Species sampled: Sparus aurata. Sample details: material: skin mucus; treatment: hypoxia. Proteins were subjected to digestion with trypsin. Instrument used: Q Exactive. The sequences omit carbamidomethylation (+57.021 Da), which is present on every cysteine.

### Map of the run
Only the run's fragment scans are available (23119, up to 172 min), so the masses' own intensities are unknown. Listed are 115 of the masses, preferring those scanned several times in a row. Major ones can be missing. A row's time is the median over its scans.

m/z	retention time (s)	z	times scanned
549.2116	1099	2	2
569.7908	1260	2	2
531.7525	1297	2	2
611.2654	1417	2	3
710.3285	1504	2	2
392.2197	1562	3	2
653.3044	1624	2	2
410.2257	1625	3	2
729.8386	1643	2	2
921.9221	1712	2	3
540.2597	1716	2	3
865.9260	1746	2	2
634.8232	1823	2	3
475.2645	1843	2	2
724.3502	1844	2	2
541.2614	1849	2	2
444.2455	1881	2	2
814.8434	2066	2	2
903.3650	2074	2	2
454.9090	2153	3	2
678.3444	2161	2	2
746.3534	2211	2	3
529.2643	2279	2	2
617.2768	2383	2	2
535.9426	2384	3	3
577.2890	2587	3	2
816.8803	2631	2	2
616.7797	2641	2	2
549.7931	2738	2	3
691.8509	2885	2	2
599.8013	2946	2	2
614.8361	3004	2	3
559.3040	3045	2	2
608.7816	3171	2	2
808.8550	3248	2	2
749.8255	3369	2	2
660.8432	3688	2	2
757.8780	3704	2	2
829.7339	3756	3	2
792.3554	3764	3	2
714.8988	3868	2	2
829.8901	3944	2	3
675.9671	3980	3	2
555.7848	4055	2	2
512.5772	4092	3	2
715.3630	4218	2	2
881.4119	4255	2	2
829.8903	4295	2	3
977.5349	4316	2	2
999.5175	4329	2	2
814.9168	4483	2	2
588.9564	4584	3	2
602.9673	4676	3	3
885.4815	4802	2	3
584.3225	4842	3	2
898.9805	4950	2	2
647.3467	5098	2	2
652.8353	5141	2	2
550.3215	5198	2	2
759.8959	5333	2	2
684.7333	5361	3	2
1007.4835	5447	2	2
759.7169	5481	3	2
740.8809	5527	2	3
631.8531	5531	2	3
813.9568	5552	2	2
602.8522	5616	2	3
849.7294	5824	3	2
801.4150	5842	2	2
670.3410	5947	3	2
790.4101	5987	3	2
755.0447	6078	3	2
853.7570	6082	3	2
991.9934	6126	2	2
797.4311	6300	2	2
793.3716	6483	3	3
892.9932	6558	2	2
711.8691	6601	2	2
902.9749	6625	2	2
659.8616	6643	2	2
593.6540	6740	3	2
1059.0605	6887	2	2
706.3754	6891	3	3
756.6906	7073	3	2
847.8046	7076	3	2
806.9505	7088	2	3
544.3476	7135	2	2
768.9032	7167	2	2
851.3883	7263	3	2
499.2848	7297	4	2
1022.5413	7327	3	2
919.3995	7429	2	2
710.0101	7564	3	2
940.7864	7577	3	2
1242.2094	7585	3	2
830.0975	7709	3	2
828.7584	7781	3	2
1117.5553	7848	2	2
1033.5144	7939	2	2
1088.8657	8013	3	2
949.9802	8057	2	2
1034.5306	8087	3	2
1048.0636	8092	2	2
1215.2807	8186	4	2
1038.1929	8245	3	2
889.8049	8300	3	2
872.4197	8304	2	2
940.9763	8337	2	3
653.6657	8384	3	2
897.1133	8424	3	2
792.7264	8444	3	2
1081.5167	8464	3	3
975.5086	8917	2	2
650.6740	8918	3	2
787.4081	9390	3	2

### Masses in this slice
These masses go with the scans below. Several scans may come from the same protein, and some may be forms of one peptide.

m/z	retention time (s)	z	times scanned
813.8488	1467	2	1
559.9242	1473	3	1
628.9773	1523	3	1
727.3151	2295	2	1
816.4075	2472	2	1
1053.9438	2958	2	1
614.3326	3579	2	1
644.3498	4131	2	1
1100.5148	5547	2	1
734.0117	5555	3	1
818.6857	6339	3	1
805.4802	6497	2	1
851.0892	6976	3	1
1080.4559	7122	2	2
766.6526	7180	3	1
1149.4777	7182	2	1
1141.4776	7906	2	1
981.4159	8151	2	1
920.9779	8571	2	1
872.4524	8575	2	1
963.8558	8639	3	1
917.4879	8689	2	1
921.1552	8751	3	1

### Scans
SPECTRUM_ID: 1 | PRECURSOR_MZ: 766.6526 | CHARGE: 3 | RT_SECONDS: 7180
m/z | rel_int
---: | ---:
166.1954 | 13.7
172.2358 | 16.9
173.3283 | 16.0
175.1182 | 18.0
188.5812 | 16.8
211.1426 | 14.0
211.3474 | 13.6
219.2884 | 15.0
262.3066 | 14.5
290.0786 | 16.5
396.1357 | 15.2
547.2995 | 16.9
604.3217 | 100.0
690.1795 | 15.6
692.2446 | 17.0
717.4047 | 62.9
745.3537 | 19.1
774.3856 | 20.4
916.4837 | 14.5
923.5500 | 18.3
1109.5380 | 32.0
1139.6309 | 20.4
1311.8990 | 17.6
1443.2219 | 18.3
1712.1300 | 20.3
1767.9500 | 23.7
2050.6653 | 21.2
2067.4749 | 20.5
ID: YSDENGNM[+15.9949]DFDNYIGCLVR [90%]
Source protein: Calpain small 1a (capns1a, U5YQT2)
What each peak is: 175.1182 y1; 547.2995 y4; 604.3217 y5; 717.4047 y6; 1109.5380 y9

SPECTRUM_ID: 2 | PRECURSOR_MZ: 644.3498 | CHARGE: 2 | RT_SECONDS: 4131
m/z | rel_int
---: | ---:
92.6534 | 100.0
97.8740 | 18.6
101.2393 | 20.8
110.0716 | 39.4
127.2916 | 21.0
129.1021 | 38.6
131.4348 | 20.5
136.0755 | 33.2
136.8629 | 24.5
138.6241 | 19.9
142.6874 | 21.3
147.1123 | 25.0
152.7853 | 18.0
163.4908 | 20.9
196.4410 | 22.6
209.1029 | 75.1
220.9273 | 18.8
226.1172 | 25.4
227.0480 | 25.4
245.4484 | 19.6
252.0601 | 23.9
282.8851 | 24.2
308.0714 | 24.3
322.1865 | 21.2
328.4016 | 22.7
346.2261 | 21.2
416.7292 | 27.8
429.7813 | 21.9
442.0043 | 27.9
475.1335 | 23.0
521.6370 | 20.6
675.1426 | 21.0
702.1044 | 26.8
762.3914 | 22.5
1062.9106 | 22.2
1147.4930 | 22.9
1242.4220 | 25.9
ID: no confident match

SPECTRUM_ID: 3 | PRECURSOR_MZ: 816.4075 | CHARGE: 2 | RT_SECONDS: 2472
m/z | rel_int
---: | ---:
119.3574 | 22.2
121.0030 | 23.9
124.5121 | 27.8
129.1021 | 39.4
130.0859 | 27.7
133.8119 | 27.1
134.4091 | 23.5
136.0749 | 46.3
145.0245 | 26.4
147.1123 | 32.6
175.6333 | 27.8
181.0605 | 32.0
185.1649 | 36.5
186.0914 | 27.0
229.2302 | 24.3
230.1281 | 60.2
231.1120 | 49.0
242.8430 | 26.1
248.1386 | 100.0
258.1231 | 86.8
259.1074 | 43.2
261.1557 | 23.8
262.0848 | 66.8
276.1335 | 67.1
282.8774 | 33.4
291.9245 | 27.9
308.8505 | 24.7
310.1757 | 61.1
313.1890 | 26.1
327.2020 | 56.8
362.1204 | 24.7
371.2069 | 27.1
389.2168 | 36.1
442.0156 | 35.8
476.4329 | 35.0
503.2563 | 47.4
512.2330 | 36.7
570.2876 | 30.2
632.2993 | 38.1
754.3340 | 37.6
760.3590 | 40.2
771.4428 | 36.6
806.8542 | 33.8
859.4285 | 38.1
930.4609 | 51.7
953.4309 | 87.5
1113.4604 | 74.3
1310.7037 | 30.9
ID: LVNM[+15.9949]LDAVQENQNK [99%]
Source protein: Caveolae associated protein 2b (A0A671YW72)
What each peak is: 147.1123 y1; 261.1557 y2; 389.2168 y3; 503.2563 y4; 632.2993 y5; 760.3590 y6; 859.4285 y7; 930.4609 y8; 327.2020 b3; 129.1021 y1-18; 130.0859 y1-17; 310.1757 b3-17; 185.1649 a2
Probable second peptide in the scan: QFIECAQNQSDYK [z=2] - 276.1335 b2; 512.2330 y4; 754.3340 y6; 953.4309 y8; 1113.4604 y9

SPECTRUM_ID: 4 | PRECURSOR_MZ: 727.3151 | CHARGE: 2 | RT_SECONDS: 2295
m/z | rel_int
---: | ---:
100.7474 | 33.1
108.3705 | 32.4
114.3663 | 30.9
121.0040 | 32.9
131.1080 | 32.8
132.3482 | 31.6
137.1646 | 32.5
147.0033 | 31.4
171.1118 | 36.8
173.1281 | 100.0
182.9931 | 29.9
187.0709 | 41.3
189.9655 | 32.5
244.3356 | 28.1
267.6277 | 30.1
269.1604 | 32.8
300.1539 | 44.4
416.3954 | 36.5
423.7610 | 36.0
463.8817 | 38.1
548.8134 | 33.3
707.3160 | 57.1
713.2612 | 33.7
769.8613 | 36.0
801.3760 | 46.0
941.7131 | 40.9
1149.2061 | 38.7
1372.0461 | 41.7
ID: LGEM[+15.9949]WNGTASEDK [90%]
Source protein: High mobility group-T protein-like (LOC115594324, A0A671YGC2)
What each peak is: 707.3160 y7; 171.1118 b2; 300.1539 b3

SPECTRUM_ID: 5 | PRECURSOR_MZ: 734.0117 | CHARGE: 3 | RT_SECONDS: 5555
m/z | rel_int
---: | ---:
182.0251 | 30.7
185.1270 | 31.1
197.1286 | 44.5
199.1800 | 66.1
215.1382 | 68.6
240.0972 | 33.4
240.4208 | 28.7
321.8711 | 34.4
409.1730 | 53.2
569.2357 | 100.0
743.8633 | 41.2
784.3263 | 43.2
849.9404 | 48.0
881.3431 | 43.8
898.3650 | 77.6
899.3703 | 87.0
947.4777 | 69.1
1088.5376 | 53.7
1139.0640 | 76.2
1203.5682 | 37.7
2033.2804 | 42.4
ID: LTVVDTPGYGDAINSQDCFK [60%]
Source protein: Zgc:63587 (zgc:63587, A0A671TJX2), if the peptide is right
What each peak is: 569.2357 y4; 784.3263 y6; 898.3650 y7; 215.1382 b2; 881.3431 y7-17; 197.1286 b2-18; 899.3703 y7 M+1

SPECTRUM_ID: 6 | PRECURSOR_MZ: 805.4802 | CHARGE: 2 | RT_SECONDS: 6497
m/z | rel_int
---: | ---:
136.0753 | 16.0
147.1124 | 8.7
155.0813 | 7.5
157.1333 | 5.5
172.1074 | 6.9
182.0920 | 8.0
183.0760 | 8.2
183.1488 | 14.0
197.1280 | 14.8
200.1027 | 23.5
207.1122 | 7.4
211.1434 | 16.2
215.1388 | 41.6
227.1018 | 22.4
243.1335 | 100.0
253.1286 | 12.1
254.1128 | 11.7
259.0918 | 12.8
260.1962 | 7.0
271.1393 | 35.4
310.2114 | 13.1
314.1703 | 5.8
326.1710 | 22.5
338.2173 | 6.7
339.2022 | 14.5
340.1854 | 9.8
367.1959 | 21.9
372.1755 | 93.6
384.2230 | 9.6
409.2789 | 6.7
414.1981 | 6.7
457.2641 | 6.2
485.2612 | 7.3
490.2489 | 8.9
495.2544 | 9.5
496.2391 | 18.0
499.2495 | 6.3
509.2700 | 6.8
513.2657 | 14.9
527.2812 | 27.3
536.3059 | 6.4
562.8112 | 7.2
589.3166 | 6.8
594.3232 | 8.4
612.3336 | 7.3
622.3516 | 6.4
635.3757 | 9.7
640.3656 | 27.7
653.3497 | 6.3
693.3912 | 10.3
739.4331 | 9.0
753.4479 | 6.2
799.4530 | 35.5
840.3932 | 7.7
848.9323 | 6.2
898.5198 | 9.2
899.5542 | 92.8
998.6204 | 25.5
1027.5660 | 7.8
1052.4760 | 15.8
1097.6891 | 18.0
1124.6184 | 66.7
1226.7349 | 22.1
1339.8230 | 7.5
ID: QAAIEVVPSASALIIK [99%]
Source protein: Large ribosomal subunit protein uL11 (RPL12, A0A671X112)
What each peak is: 147.1124 y1; 260.1962 y2; 899.5542 y9; 998.6204 y10; 1097.6891 y11; 1226.7349 y12; 1339.8230 y13; 200.1027 b2; 271.1393 b3; 384.2230 b4; 513.2657 b5; 612.3336 b6; 182.0920 b2-18; 183.0760 b2-17; 253.1286 b3-18; 254.1128 b3-17; 367.1959 b4-17; 495.2544 b5-18; 496.2391 b5-17; 594.3232 b6-18; 693.3912 b7-18; 172.1074 a2; 314.1703 AIE internal; 414.1981 PSASA internal; 527.2812 PSASAL internal
Probable second peptide in the scan: IEEIPEVPLVVEDK [z=2] - 243.1335 b2; 372.1755 b3; 485.2612 b4; 490.2489 y4; 589.3166 y5; 799.4530 y7; 898.5198 y8; 1027.5660 y9; 1124.6184 y10

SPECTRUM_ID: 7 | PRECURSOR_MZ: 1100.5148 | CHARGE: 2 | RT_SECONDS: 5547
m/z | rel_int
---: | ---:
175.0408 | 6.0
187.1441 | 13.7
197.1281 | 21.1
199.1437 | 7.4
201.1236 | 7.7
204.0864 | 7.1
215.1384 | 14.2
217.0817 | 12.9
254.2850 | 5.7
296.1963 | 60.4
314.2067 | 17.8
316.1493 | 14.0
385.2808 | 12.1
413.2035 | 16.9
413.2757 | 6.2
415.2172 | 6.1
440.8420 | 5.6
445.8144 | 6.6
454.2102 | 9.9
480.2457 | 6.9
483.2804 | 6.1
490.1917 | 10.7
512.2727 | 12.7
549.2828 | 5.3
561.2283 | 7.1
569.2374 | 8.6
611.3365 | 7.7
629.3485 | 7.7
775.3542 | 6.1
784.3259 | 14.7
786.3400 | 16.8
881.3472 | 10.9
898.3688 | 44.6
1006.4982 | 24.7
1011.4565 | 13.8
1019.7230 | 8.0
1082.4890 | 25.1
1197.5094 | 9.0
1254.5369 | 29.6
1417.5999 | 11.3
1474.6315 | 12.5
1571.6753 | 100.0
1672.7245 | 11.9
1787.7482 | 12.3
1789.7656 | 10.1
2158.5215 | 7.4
ID: LTVVDTPGYGDAINSQDCFK [99%]
Source protein: Zgc:63587 (zgc:63587, A0A671TJX2)
What each peak is: 454.2102 y3; 569.2374 y4; 784.3259 y6; 898.3688 y7; 1011.4565 y8; 1082.4890 y9; 1197.5094 y10; 1254.5369 y11; 1417.5999 y12; 1474.6315 y13; 1571.6753 y14; 786.3400 y14(2+); 1672.7245 y15; 1787.7482 y16; 215.1384 b2; 314.2067 b3; 413.2757 b4; 629.3485 b6; 881.3472 y7-17; 197.1281 b2-18; 296.1963 b3-18; 611.3365 b6-18; 187.1441 a2; 385.2808 a4; 199.1437 VV internal; 201.1236 TV internal; 217.0817 DT internal; 316.1493 VDT internal; 413.2035 VDTP internal; 415.2172 TVVD internal; 490.1917 PGYGD internal; 561.2283 PGYGDA internal

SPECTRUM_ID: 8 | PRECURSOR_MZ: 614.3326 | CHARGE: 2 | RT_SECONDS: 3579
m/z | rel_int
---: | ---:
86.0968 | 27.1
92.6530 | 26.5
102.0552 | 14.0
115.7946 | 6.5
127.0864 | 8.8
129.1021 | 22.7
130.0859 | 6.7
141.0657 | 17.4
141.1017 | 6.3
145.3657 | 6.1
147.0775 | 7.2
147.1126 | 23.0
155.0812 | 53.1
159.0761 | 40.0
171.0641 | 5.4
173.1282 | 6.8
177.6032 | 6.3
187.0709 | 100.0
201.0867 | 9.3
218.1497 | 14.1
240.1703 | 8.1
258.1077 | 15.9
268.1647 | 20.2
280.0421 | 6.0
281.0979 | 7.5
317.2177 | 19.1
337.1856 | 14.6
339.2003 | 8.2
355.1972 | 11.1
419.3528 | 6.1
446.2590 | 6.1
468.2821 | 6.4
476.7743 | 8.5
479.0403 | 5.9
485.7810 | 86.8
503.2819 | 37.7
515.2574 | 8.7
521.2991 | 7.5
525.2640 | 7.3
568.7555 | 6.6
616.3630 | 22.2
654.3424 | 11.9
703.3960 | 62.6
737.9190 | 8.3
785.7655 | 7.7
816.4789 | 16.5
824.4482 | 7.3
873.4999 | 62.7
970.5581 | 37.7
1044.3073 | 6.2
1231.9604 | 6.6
ID: GEAPGLSIGEVAK [99%]
Source protein: High mobility group-T protein-like (LOC115594324, A0A671YGC2)
What each peak is: 147.1126 y1; 218.1497 y2; 317.2177 y3; 446.2590 y4; 503.2819 y5; 616.3630 y6; 703.3960 y7; 816.4789 y8; 873.4999 y9; 970.5581 y10; 485.7810 y10(2+); 521.2991 y11(2+); 187.0709 b2; 258.1077 b3; 525.2640 b6; 129.1021 y1-18; 130.0859 y1-17; 476.7743 y10-18(2+); 159.0761 a2; 127.0864 PG-28 internal; 155.0812 PG internal; 201.0867 EA internal; 268.1647 PGL internal; 339.2003 APGL internal; 355.1972 PGLS internal; 468.2821 PGLSI internal; 86.0968 immonium L/I; 102.0552 immonium E

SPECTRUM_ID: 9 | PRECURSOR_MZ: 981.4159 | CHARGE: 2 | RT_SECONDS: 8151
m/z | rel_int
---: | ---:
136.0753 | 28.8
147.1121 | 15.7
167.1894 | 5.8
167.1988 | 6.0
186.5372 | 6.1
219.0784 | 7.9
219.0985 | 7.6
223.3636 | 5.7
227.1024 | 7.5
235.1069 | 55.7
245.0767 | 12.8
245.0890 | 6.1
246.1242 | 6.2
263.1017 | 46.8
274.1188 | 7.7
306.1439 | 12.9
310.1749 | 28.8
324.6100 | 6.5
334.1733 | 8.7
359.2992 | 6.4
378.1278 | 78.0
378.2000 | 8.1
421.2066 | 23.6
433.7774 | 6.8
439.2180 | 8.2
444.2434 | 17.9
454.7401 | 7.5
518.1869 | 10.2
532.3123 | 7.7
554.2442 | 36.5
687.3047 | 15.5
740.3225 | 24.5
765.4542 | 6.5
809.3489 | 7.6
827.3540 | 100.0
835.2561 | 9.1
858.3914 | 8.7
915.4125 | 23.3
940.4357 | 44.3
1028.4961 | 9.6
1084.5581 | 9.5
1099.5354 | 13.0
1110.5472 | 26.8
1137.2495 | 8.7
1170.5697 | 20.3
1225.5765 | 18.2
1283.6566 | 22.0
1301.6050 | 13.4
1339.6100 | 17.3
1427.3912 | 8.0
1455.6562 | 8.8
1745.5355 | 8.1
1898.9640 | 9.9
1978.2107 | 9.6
ID: DFDMNNDGLISWDEYK [99%]
Source protein: Calumenin a (CALU, A0A671UDV4)
What each peak is: 147.1121 y1; 310.1749 y2; 439.2180 y3; 554.2442 y4; 740.3225 y5; 827.3540 y6; 940.4357 y7; 1110.5472 y9; 1225.5765 y10; 1339.6100 y11; 263.1017 b2; 378.1278 b3; 421.2066 y3-18; 809.3489 y6-18; 245.0890 b2-18; 835.2561 b7-17; 235.1069 a2; 245.0767 DE internal; 246.1242 SW-28 internal; 274.1188 SW internal; 518.1869 SWDE internal; 136.0753 immonium Y

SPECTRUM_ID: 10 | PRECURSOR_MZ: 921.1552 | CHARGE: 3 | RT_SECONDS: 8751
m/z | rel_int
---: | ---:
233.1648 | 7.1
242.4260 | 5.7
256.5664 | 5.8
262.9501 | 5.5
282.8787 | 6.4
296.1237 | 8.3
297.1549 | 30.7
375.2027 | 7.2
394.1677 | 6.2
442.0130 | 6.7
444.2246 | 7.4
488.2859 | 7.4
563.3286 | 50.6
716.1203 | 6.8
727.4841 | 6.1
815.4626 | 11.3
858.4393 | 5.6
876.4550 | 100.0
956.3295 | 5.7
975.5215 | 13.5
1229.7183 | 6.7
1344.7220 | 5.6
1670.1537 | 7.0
ID: FIGGIIDVVSNIDPAQFVPSEPPPPR [60%]
Source protein: Calpain small 1a (capns1a, U5YQT2), if the peptide is right
What each peak is: 563.3286 y5; 876.4550 y8; 975.5215 y9; 375.2027 b4; 488.2859 b5; 815.4626 b8; 858.4393 y8-18; 233.1648 a2; 297.1549 PAQ internal; 444.2246 PAQF internal

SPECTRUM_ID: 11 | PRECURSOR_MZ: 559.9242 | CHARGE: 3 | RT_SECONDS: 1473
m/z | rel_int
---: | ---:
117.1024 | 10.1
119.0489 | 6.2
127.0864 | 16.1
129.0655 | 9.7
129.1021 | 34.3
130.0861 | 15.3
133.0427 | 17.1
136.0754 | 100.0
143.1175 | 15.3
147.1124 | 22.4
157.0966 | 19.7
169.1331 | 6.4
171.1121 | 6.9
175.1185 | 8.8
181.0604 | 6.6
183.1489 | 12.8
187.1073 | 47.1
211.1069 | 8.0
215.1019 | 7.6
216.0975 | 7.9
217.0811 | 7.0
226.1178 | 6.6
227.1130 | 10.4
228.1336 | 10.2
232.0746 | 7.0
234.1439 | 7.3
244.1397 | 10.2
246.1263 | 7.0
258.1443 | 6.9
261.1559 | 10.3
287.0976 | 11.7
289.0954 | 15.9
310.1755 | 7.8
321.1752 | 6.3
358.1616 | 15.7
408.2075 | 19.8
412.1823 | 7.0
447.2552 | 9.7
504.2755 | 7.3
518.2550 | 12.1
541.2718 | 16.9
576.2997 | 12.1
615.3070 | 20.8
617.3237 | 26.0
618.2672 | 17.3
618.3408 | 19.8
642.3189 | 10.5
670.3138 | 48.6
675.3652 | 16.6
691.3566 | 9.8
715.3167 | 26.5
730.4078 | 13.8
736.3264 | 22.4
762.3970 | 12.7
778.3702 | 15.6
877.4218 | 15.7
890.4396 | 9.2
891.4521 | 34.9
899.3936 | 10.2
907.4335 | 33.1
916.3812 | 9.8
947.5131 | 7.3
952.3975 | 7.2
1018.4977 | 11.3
ID: KVDSGQYYCESVNK picked at isotope +1 [99%]
Source protein: Junctional adhesion molecule A (f11r.1, A0A671YGY1)
What each peak is: 147.1124 y1; 261.1559 y2; 447.2552 y4; 576.2997 y5; 736.3264 y6; 899.3936 y7; 615.3070 b6; 778.3702 b7; 129.1021 y1-18; 130.0861 y1-17; 133.0427 immonium C(cam); 136.0754 immonium Y
Probable second peptide in the scan: SRPAEEMDSGPISSSK [z=3] - 234.1439 y2; 244.1397 b2; 321.1752 y3; 408.2075 y4; 541.2718 b5; 618.3408 y6; 670.3138 b6; 675.3652 y7; 762.3970 y8; 877.4218 y9; 916.3812 b8

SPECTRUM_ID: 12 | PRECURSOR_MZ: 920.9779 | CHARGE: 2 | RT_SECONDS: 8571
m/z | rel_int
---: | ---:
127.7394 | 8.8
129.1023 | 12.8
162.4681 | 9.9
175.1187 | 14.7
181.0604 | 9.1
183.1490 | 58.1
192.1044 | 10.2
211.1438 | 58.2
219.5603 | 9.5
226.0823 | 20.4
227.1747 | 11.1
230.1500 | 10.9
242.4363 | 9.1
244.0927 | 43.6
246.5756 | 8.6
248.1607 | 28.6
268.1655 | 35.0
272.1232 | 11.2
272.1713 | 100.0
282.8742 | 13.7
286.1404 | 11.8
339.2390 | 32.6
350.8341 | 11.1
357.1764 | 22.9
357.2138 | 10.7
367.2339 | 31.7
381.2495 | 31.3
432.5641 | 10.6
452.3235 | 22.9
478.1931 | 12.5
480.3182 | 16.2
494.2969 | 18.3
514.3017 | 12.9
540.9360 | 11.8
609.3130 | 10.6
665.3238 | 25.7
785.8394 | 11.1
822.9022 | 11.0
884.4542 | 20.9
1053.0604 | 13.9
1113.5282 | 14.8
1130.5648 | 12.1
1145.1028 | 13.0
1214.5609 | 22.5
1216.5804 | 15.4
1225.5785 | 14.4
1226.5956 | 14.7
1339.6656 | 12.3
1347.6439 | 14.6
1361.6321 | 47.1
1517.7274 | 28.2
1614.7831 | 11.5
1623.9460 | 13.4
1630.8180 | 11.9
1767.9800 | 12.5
ID: LPLGVFTNDFQDFVTK [99%]
Source protein: Dual specificity mitogen-activated protein kinase kinase 2 (MAP2K2, A0A671WQD6)
What each peak is: 248.1607 y2; 494.2969 y4; 609.3130 y5; 884.4542 y7; 1113.5282 y9; 1214.5609 y10; 1361.6321 y11; 1517.7274 y13; 1630.8180 y14; 211.1438 b2; 381.2495 b4; 480.3182 b5; 1347.6439 b12; 129.1023 y1-18; 230.1500 y2-18; 183.1490 a2; 452.3235 a5; 268.1655 PLG internal; 367.2339 PLGV internal; 478.1931 FTND internal; 514.3017 PLGVF internal

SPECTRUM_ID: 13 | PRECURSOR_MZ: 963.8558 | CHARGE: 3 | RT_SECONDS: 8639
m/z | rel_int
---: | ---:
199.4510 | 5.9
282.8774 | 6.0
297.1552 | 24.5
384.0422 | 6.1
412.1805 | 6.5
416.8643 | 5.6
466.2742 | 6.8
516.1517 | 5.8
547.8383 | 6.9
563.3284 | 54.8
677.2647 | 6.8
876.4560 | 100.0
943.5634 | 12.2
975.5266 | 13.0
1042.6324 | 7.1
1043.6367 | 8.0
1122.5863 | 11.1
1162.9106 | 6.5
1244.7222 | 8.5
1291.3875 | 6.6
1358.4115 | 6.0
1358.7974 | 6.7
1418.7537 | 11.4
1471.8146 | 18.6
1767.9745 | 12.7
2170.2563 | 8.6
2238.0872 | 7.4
ID: KFIGGIIDVVSNIDPAQFVPSEPPPPR [90%]
Source protein: Calpain small 1a (capns1a, U5YQT2)
What each peak is: 466.2742 y4; 563.3284 y5; 876.4560 y8; 975.5266 y9; 1122.5863 y10; 1418.7537 y13; 943.5634 b9; 1042.6324 b10; 1471.8146 b14; 1767.9745 b17; 297.1552 PAQ internal; 412.1805 DPAQ internal; 1043.6367 b10 M+1

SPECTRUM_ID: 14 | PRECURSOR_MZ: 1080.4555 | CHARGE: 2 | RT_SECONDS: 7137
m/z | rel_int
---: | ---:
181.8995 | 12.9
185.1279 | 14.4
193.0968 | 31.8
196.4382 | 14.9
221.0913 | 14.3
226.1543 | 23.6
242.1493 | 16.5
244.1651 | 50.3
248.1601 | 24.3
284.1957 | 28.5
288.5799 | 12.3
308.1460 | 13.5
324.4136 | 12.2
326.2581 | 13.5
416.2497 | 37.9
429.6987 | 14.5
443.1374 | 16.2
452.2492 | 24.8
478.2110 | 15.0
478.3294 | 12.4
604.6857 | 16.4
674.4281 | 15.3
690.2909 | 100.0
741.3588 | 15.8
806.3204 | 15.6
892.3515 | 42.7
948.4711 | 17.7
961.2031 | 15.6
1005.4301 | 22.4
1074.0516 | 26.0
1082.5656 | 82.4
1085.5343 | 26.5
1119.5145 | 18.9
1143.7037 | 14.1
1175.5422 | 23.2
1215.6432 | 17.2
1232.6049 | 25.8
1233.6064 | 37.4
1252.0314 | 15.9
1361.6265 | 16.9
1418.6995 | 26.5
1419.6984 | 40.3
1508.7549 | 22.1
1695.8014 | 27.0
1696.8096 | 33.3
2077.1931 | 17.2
ID: GYFDEGMNQILSDPDDDTK [90%]
Source protein: Epiplakin 1 (EPPK1, A0A671YTV5)
What each peak is: 248.1601 y2; 478.2110 y4; 690.2909 y6; 892.3515 y8; 1005.4301 y9; 221.0913 b2; 193.0968 a2; 443.1374 DPDD internal

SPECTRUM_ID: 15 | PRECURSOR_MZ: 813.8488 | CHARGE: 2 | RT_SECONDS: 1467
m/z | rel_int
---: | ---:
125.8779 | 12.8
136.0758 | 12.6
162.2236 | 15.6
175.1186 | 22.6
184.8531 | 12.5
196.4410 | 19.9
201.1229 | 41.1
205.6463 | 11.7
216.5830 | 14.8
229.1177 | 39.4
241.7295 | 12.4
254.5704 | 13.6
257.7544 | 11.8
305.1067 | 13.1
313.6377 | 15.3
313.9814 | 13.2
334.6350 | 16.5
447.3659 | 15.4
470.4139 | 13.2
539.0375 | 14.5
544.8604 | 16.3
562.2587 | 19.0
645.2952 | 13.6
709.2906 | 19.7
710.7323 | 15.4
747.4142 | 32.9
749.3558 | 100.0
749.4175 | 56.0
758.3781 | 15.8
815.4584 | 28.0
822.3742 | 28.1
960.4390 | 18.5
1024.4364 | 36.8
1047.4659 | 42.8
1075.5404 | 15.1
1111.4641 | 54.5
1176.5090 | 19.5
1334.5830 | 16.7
ID: VEGTESSDLM[+15.9949]DANSR [99%]
Source protein: Heme-binding protein soul5 (soul2, A0A671W441)
What each peak is: 175.1186 y1; 562.2587 y5; 709.2906 y6; 822.3742 y7; 1024.4364 y9; 1111.4641 y10; 229.1177 b2; 645.2952 y6-64; 758.3781 y7-64; 960.4390 y9-64; 1047.4659 y10-64; 1176.5090 y11-64; 1334.5830 y13-64; 201.1229 a2

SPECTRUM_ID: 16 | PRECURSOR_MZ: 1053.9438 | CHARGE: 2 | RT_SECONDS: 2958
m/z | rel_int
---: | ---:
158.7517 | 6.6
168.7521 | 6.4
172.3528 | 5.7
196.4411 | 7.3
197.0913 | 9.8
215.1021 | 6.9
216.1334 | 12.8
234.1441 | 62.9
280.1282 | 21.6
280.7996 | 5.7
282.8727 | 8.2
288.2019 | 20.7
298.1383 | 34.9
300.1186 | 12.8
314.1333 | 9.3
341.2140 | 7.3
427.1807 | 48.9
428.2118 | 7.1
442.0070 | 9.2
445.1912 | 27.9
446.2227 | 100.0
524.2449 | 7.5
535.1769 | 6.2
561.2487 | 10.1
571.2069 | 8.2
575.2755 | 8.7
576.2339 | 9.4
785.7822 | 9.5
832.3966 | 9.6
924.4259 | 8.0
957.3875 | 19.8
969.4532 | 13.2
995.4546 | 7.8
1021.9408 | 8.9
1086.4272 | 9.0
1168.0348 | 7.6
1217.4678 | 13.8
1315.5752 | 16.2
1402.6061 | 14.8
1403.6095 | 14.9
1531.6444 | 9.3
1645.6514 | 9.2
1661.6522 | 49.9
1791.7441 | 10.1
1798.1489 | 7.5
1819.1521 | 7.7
ID: [+42.0106]-ATTEMESGSSDHGTLDPDSK [99%]
Source protein: Density-regulated protein (DENR, A0A671UNI0)
What each peak is: 234.1441 y2; 446.2227 y4; 561.2487 y5; 832.3966 y8; 969.4532 y9; 1315.5752 y13; 1402.6061 y14; 1531.6444 y15; 1791.7441 y17; 215.1021 b2; 445.1912 b4; 576.2339 b5; 1661.6522 b16; 216.1334 y2-18; 428.2118 y4-18; 1645.6514 y16-17; 197.0913 b2-18; 298.1383 b3-18; 427.1807 b4-18; 300.1186 PDS internal; 1403.6095 y14 M+1

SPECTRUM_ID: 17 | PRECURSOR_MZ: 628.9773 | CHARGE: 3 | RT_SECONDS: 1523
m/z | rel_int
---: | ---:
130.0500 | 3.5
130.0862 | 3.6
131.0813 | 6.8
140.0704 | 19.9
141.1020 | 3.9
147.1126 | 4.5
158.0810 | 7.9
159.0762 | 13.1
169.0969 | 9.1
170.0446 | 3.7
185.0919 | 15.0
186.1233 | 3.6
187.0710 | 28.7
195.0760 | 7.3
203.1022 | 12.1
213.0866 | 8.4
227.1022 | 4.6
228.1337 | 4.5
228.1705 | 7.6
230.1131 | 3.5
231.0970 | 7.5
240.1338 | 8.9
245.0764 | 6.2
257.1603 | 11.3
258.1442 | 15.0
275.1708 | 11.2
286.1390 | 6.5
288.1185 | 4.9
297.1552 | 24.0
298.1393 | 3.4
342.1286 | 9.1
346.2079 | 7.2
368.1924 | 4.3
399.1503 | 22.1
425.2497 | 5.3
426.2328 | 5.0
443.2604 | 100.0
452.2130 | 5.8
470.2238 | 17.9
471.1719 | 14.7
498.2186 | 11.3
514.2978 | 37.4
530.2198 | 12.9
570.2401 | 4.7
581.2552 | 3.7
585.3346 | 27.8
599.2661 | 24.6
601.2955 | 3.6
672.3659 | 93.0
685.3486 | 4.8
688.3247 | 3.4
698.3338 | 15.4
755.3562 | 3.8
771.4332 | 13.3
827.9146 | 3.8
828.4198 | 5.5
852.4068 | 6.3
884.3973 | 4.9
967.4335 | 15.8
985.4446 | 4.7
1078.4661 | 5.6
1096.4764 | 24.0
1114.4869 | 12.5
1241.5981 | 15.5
ID: ETGEVKPEDEVSAAPAQK [99%]
Source protein: Coatomer subunit beta (COPB1, A0A671UWT9)
What each peak is: 147.1126 y1; 275.1708 y2; 346.2079 y3; 443.2604 y4; 514.2978 y5; 585.3346 y6; 672.3659 y7; 771.4332 y8; 1241.5981 y12; 685.3486 y13(2+); 827.9146 y16(2+); 231.0970 b2; 288.1185 b3; 985.4446 b9; 1114.4869 b10; 130.0862 y1-17; 257.1603 y2-18; 258.1442 y2-17; 425.2497 y4-18; 426.2328 y4-17; 213.0866 b2-18; 399.1503 b4-18; 498.2186 b5-18; 852.4068 b8-18; 967.4335 b9-18; 1096.4764 b10-18; 203.1022 a2; 131.0813 TG-28 internal; 141.1020 AP-28 internal; 159.0762 TG internal; 169.0969 AP internal; 187.0710 GE internal; 227.1022 PE internal; 228.1705 VK internal; 230.1131 SAA internal; 240.1338 AAP internal; 245.0764 ED internal; 286.1390 GEV internal; 297.1552 PAQ internal; 342.1286 PED internal; 368.1924 APAQ internal; 470.2238 KPED internal; 471.1719 PEDE internal; 570.2401 PEDEV internal; 828.4198 y16(2+) M+1

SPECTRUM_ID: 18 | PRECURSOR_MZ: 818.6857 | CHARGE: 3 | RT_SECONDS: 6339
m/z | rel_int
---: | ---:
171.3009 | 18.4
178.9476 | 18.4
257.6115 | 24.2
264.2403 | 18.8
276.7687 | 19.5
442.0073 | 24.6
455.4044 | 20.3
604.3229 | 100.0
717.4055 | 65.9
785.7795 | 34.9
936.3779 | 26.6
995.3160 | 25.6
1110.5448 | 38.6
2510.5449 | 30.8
ID: RYSDENGNM[+15.9949]DFDNYIGCLVR [60%]
Source protein: Calpain small 1a (capns1a, U5YQT2), if the peptide is right
What each peak is: 604.3229 y5; 717.4055 y6; 936.3779 b8

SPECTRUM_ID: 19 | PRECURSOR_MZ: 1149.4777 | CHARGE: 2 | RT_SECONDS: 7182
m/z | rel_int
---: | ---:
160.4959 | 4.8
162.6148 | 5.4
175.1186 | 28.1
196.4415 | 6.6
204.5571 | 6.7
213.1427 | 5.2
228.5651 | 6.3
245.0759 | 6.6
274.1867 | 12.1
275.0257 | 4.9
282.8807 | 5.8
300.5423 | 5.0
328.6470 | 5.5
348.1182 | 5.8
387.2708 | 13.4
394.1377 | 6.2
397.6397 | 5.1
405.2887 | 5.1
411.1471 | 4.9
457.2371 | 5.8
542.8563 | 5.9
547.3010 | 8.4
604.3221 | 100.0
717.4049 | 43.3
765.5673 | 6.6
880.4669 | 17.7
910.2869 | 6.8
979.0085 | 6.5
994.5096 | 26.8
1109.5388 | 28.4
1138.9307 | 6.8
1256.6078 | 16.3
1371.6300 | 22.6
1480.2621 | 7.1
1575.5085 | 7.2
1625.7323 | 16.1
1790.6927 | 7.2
The same neutral mass as scan 1, at another charge and at about the same time. Recurring here: scan 1's y1, y4, y5, y6 and y9.
ID: YSDENGNM[+15.9949]DFDNYIGCLVR [99%]
Source protein: Calpain small 1a (capns1a, U5YQT2)
What each peak is: 175.1186 y1; 274.1867 y2; 387.2708 y3; 547.3010 y4; 604.3221 y5; 717.4049 y6; 880.4669 y7; 994.5096 y8; 1109.5388 y9; 1256.6078 y10; 1371.6300 y11; 1625.7323 y14-64; 348.1182 b3-18; 910.2869 b8-17; 245.0759 DE internal

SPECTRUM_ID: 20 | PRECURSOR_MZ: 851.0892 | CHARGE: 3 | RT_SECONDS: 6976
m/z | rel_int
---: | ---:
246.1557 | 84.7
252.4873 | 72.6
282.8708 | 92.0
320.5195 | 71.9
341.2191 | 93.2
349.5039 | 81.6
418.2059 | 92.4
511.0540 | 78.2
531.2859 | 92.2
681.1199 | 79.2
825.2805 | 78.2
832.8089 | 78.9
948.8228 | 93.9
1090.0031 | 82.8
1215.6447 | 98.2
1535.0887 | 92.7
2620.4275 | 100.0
ID: VIQVPLAPTVEDAEDADEQLDQR [60%]
Source protein: UTP14C small subunit processome component (A0A671TU89), if the peptide is right
What each peak is: 418.2059 y3; 531.2859 y4; 341.2191 b3

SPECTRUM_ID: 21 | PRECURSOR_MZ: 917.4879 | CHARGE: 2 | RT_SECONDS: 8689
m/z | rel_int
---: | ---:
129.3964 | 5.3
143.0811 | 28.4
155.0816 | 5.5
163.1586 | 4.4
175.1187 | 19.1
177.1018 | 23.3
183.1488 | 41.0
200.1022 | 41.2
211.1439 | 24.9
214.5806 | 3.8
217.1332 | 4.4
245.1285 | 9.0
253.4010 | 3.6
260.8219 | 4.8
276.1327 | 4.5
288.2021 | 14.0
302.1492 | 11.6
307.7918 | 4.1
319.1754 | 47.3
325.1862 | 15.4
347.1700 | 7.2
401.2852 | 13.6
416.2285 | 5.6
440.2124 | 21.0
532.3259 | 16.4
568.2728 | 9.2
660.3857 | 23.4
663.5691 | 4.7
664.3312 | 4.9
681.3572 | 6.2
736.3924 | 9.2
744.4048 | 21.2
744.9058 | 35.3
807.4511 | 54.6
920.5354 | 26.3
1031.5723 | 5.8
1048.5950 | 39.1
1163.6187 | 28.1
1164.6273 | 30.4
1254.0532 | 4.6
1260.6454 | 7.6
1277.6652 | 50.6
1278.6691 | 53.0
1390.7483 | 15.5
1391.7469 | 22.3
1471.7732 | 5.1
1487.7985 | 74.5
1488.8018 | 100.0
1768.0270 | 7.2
ID: AAGFPLNDQLFQMIIR [99%]
Source protein: Calpain small 1a (capns1a, U5YQT2)
What each peak is: 175.1187 y1; 288.2021 y2; 401.2852 y3; 532.3259 y4; 660.3857 y5; 807.4511 y6; 920.5354 y7; 1048.5950 y8; 1163.6187 y9; 1277.6652 y10; 1390.7483 y11; 1487.7985 y12; 744.4048 y12(2+); 143.0811 b2; 200.1022 b3; 347.1700 b4; 1031.5723 y8-17; 1260.6454 y10-17; 319.1754 a4; 183.1488 PL-28 internal; 211.1439 PL internal; 217.1332 FP-28 internal; 245.1285 FP internal; 276.1327 FQ internal; 302.1492 GFP internal; 325.1862 PLN internal; 440.2124 PLND internal; 568.2728 PLNDQ internal; 681.3572 PLNDQL internal; 744.9058 y12(2+) M+1; 1164.6273 y9 M+1; 1278.6691 y10 M+1; 1391.7469 y11 M+1; 1488.8018 y12 M+1

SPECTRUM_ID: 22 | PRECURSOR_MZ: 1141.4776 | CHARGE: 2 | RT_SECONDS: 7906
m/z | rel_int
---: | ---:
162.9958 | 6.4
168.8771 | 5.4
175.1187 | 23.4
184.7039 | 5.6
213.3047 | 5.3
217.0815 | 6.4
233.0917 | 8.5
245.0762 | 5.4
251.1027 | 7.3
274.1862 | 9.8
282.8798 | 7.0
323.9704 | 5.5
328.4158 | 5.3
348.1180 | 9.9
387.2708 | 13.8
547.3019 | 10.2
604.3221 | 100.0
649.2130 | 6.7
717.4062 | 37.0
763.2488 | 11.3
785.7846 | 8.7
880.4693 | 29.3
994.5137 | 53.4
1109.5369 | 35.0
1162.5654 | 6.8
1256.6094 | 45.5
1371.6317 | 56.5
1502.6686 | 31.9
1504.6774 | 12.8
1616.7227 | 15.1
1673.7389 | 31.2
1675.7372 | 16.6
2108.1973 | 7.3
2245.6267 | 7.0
Relative to scan 1, the neutral mass is about 16.00 Da lighter. Shared peaks include that scan's y1, y4, y5, y6 and y9.
ID: YSDENGNMDFDNYIGCLVR [99%]
Source protein: Calpain small 1a (capns1a, U5YQT2)
What each peak is: 175.1187 y1; 274.1862 y2; 387.2708 y3; 547.3019 y4; 604.3221 y5; 717.4062 y6; 880.4693 y7; 994.5137 y8; 1109.5369 y9; 1256.6094 y10; 1371.6317 y11; 1502.6686 y12; 1616.7227 y13; 1673.7389 y14; 251.1027 b2; 233.0917 b2-18; 348.1180 b3-18; 649.2130 b6-17; 763.2488 b7-17; 217.0815 DE-28 internal; 245.0762 DE internal

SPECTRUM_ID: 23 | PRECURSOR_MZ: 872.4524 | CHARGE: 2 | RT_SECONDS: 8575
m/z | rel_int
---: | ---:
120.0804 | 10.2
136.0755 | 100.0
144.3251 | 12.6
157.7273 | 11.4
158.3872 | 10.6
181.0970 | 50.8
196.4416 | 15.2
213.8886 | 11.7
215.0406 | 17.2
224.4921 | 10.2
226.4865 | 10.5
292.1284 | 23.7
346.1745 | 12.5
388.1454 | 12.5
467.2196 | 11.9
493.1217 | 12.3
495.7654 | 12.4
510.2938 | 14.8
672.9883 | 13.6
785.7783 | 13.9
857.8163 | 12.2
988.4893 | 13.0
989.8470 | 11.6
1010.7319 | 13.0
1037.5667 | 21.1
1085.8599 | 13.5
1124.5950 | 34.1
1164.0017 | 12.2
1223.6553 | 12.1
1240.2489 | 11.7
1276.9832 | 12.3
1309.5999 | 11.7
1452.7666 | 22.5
ID: YQGTAVSLWDLLYSK [90%]
Source protein: Epiplakin 1 (EPPK1, A0A671YTV5)
What each peak is: 510.2938 y4; 1037.5667 y8; 1124.5950 y9; 1223.6553 y10; 1452.7666 y13; 292.1284 b2; 988.4893 b9-18; 136.0755 immonium Y

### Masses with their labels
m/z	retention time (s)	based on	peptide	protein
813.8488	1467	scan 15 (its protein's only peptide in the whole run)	VEGTESSDLM[+15.9949]DANSR	soul2 (rests on one peptide)
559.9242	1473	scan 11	KVDSGQYYCESVNK picked at isotope +1	f11r.1
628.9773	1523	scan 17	ETGEVKPEDEVSAAPAQK	COPB1
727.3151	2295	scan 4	LGEM[+15.9949]WNGTASEDK	High mobility group-T protein-like (A0A671YGC2)
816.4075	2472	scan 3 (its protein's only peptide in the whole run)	LVNM[+15.9949]LDAVQENQNK	Caveolae associated protein 2b (A0A671YW72) (rests on one peptide)
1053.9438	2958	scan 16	[+42.0106]-ATTEMESGSSDHGTLDPDSK	DENR
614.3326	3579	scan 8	GEAPGLSIGEVAK	High mobility group-T protein-like (A0A671YGC2)
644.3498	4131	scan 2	unknown	-
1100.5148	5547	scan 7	LTVVDTPGYGDAINSQDCFK	Zgc:63587 (A0A671TJX2)
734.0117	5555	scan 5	LTVVDTPGYGDAINSQDCFK (uncertain)	Zgc:63587 (A0A671TJX2), if the peptide is right
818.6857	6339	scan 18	RYSDENGNM[+15.9949]DFDNYIGCLVR (uncertain)	capns1a, if the peptide is right
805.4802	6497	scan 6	QAAIEVVPSASALIIK	RPL12
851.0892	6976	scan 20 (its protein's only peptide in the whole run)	VIQVPLAPTVEDAEDADEQLDQR (uncertain)	UTP14C small subunit processome component (A0A671TU89), if the peptide is right (rests on one peptide)
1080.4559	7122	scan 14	GYFDEGMNQILSDPDDDTK	EPPK1
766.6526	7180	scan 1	YSDENGNM[+15.9949]DFDNYIGCLVR	capns1a
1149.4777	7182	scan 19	YSDENGNM[+15.9949]DFDNYIGCLVR	capns1a
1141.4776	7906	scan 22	YSDENGNMDFDNYIGCLVR	capns1a
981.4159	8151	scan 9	DFDMNNDGLISWDEYK	CALU
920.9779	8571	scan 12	LPLGVFTNDFQDFVTK	MAP2K2
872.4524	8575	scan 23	YQGTAVSLWDLLYSK	EPPK1
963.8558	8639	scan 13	KFIGGIIDVVSNIDPAQFVPSEPPPPR	capns1a
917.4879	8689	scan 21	AAGFPLNDQLFQMIIR	capns1a
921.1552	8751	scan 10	FIGGIIDVVSNIDPAQFVPSEPPPPR (uncertain)	capns1a, if the peptide is right

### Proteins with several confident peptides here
- Scans 1, 13, 19, 21 and 22: 3 peptides of Calpain small 1a (capns1a, U5YQT2). These scans cover residues 6-32, 148-163 and 165-183 of its 216 residues. Scans 10 and 18 may belong here too.
- Scans 4 and 8: 2 peptides of High mobility group-T protein-like (LOC115594324, A0A671YGC2). These scans cover residues 114-126 and 128-140 of its 206 residues.
- Scans 14 and 23: 2 peptides of Epiplakin 1 (EPPK1, A0A671YTV5). These scans cover residues 1691-1709 and 2090-2104 of its 3531 residues.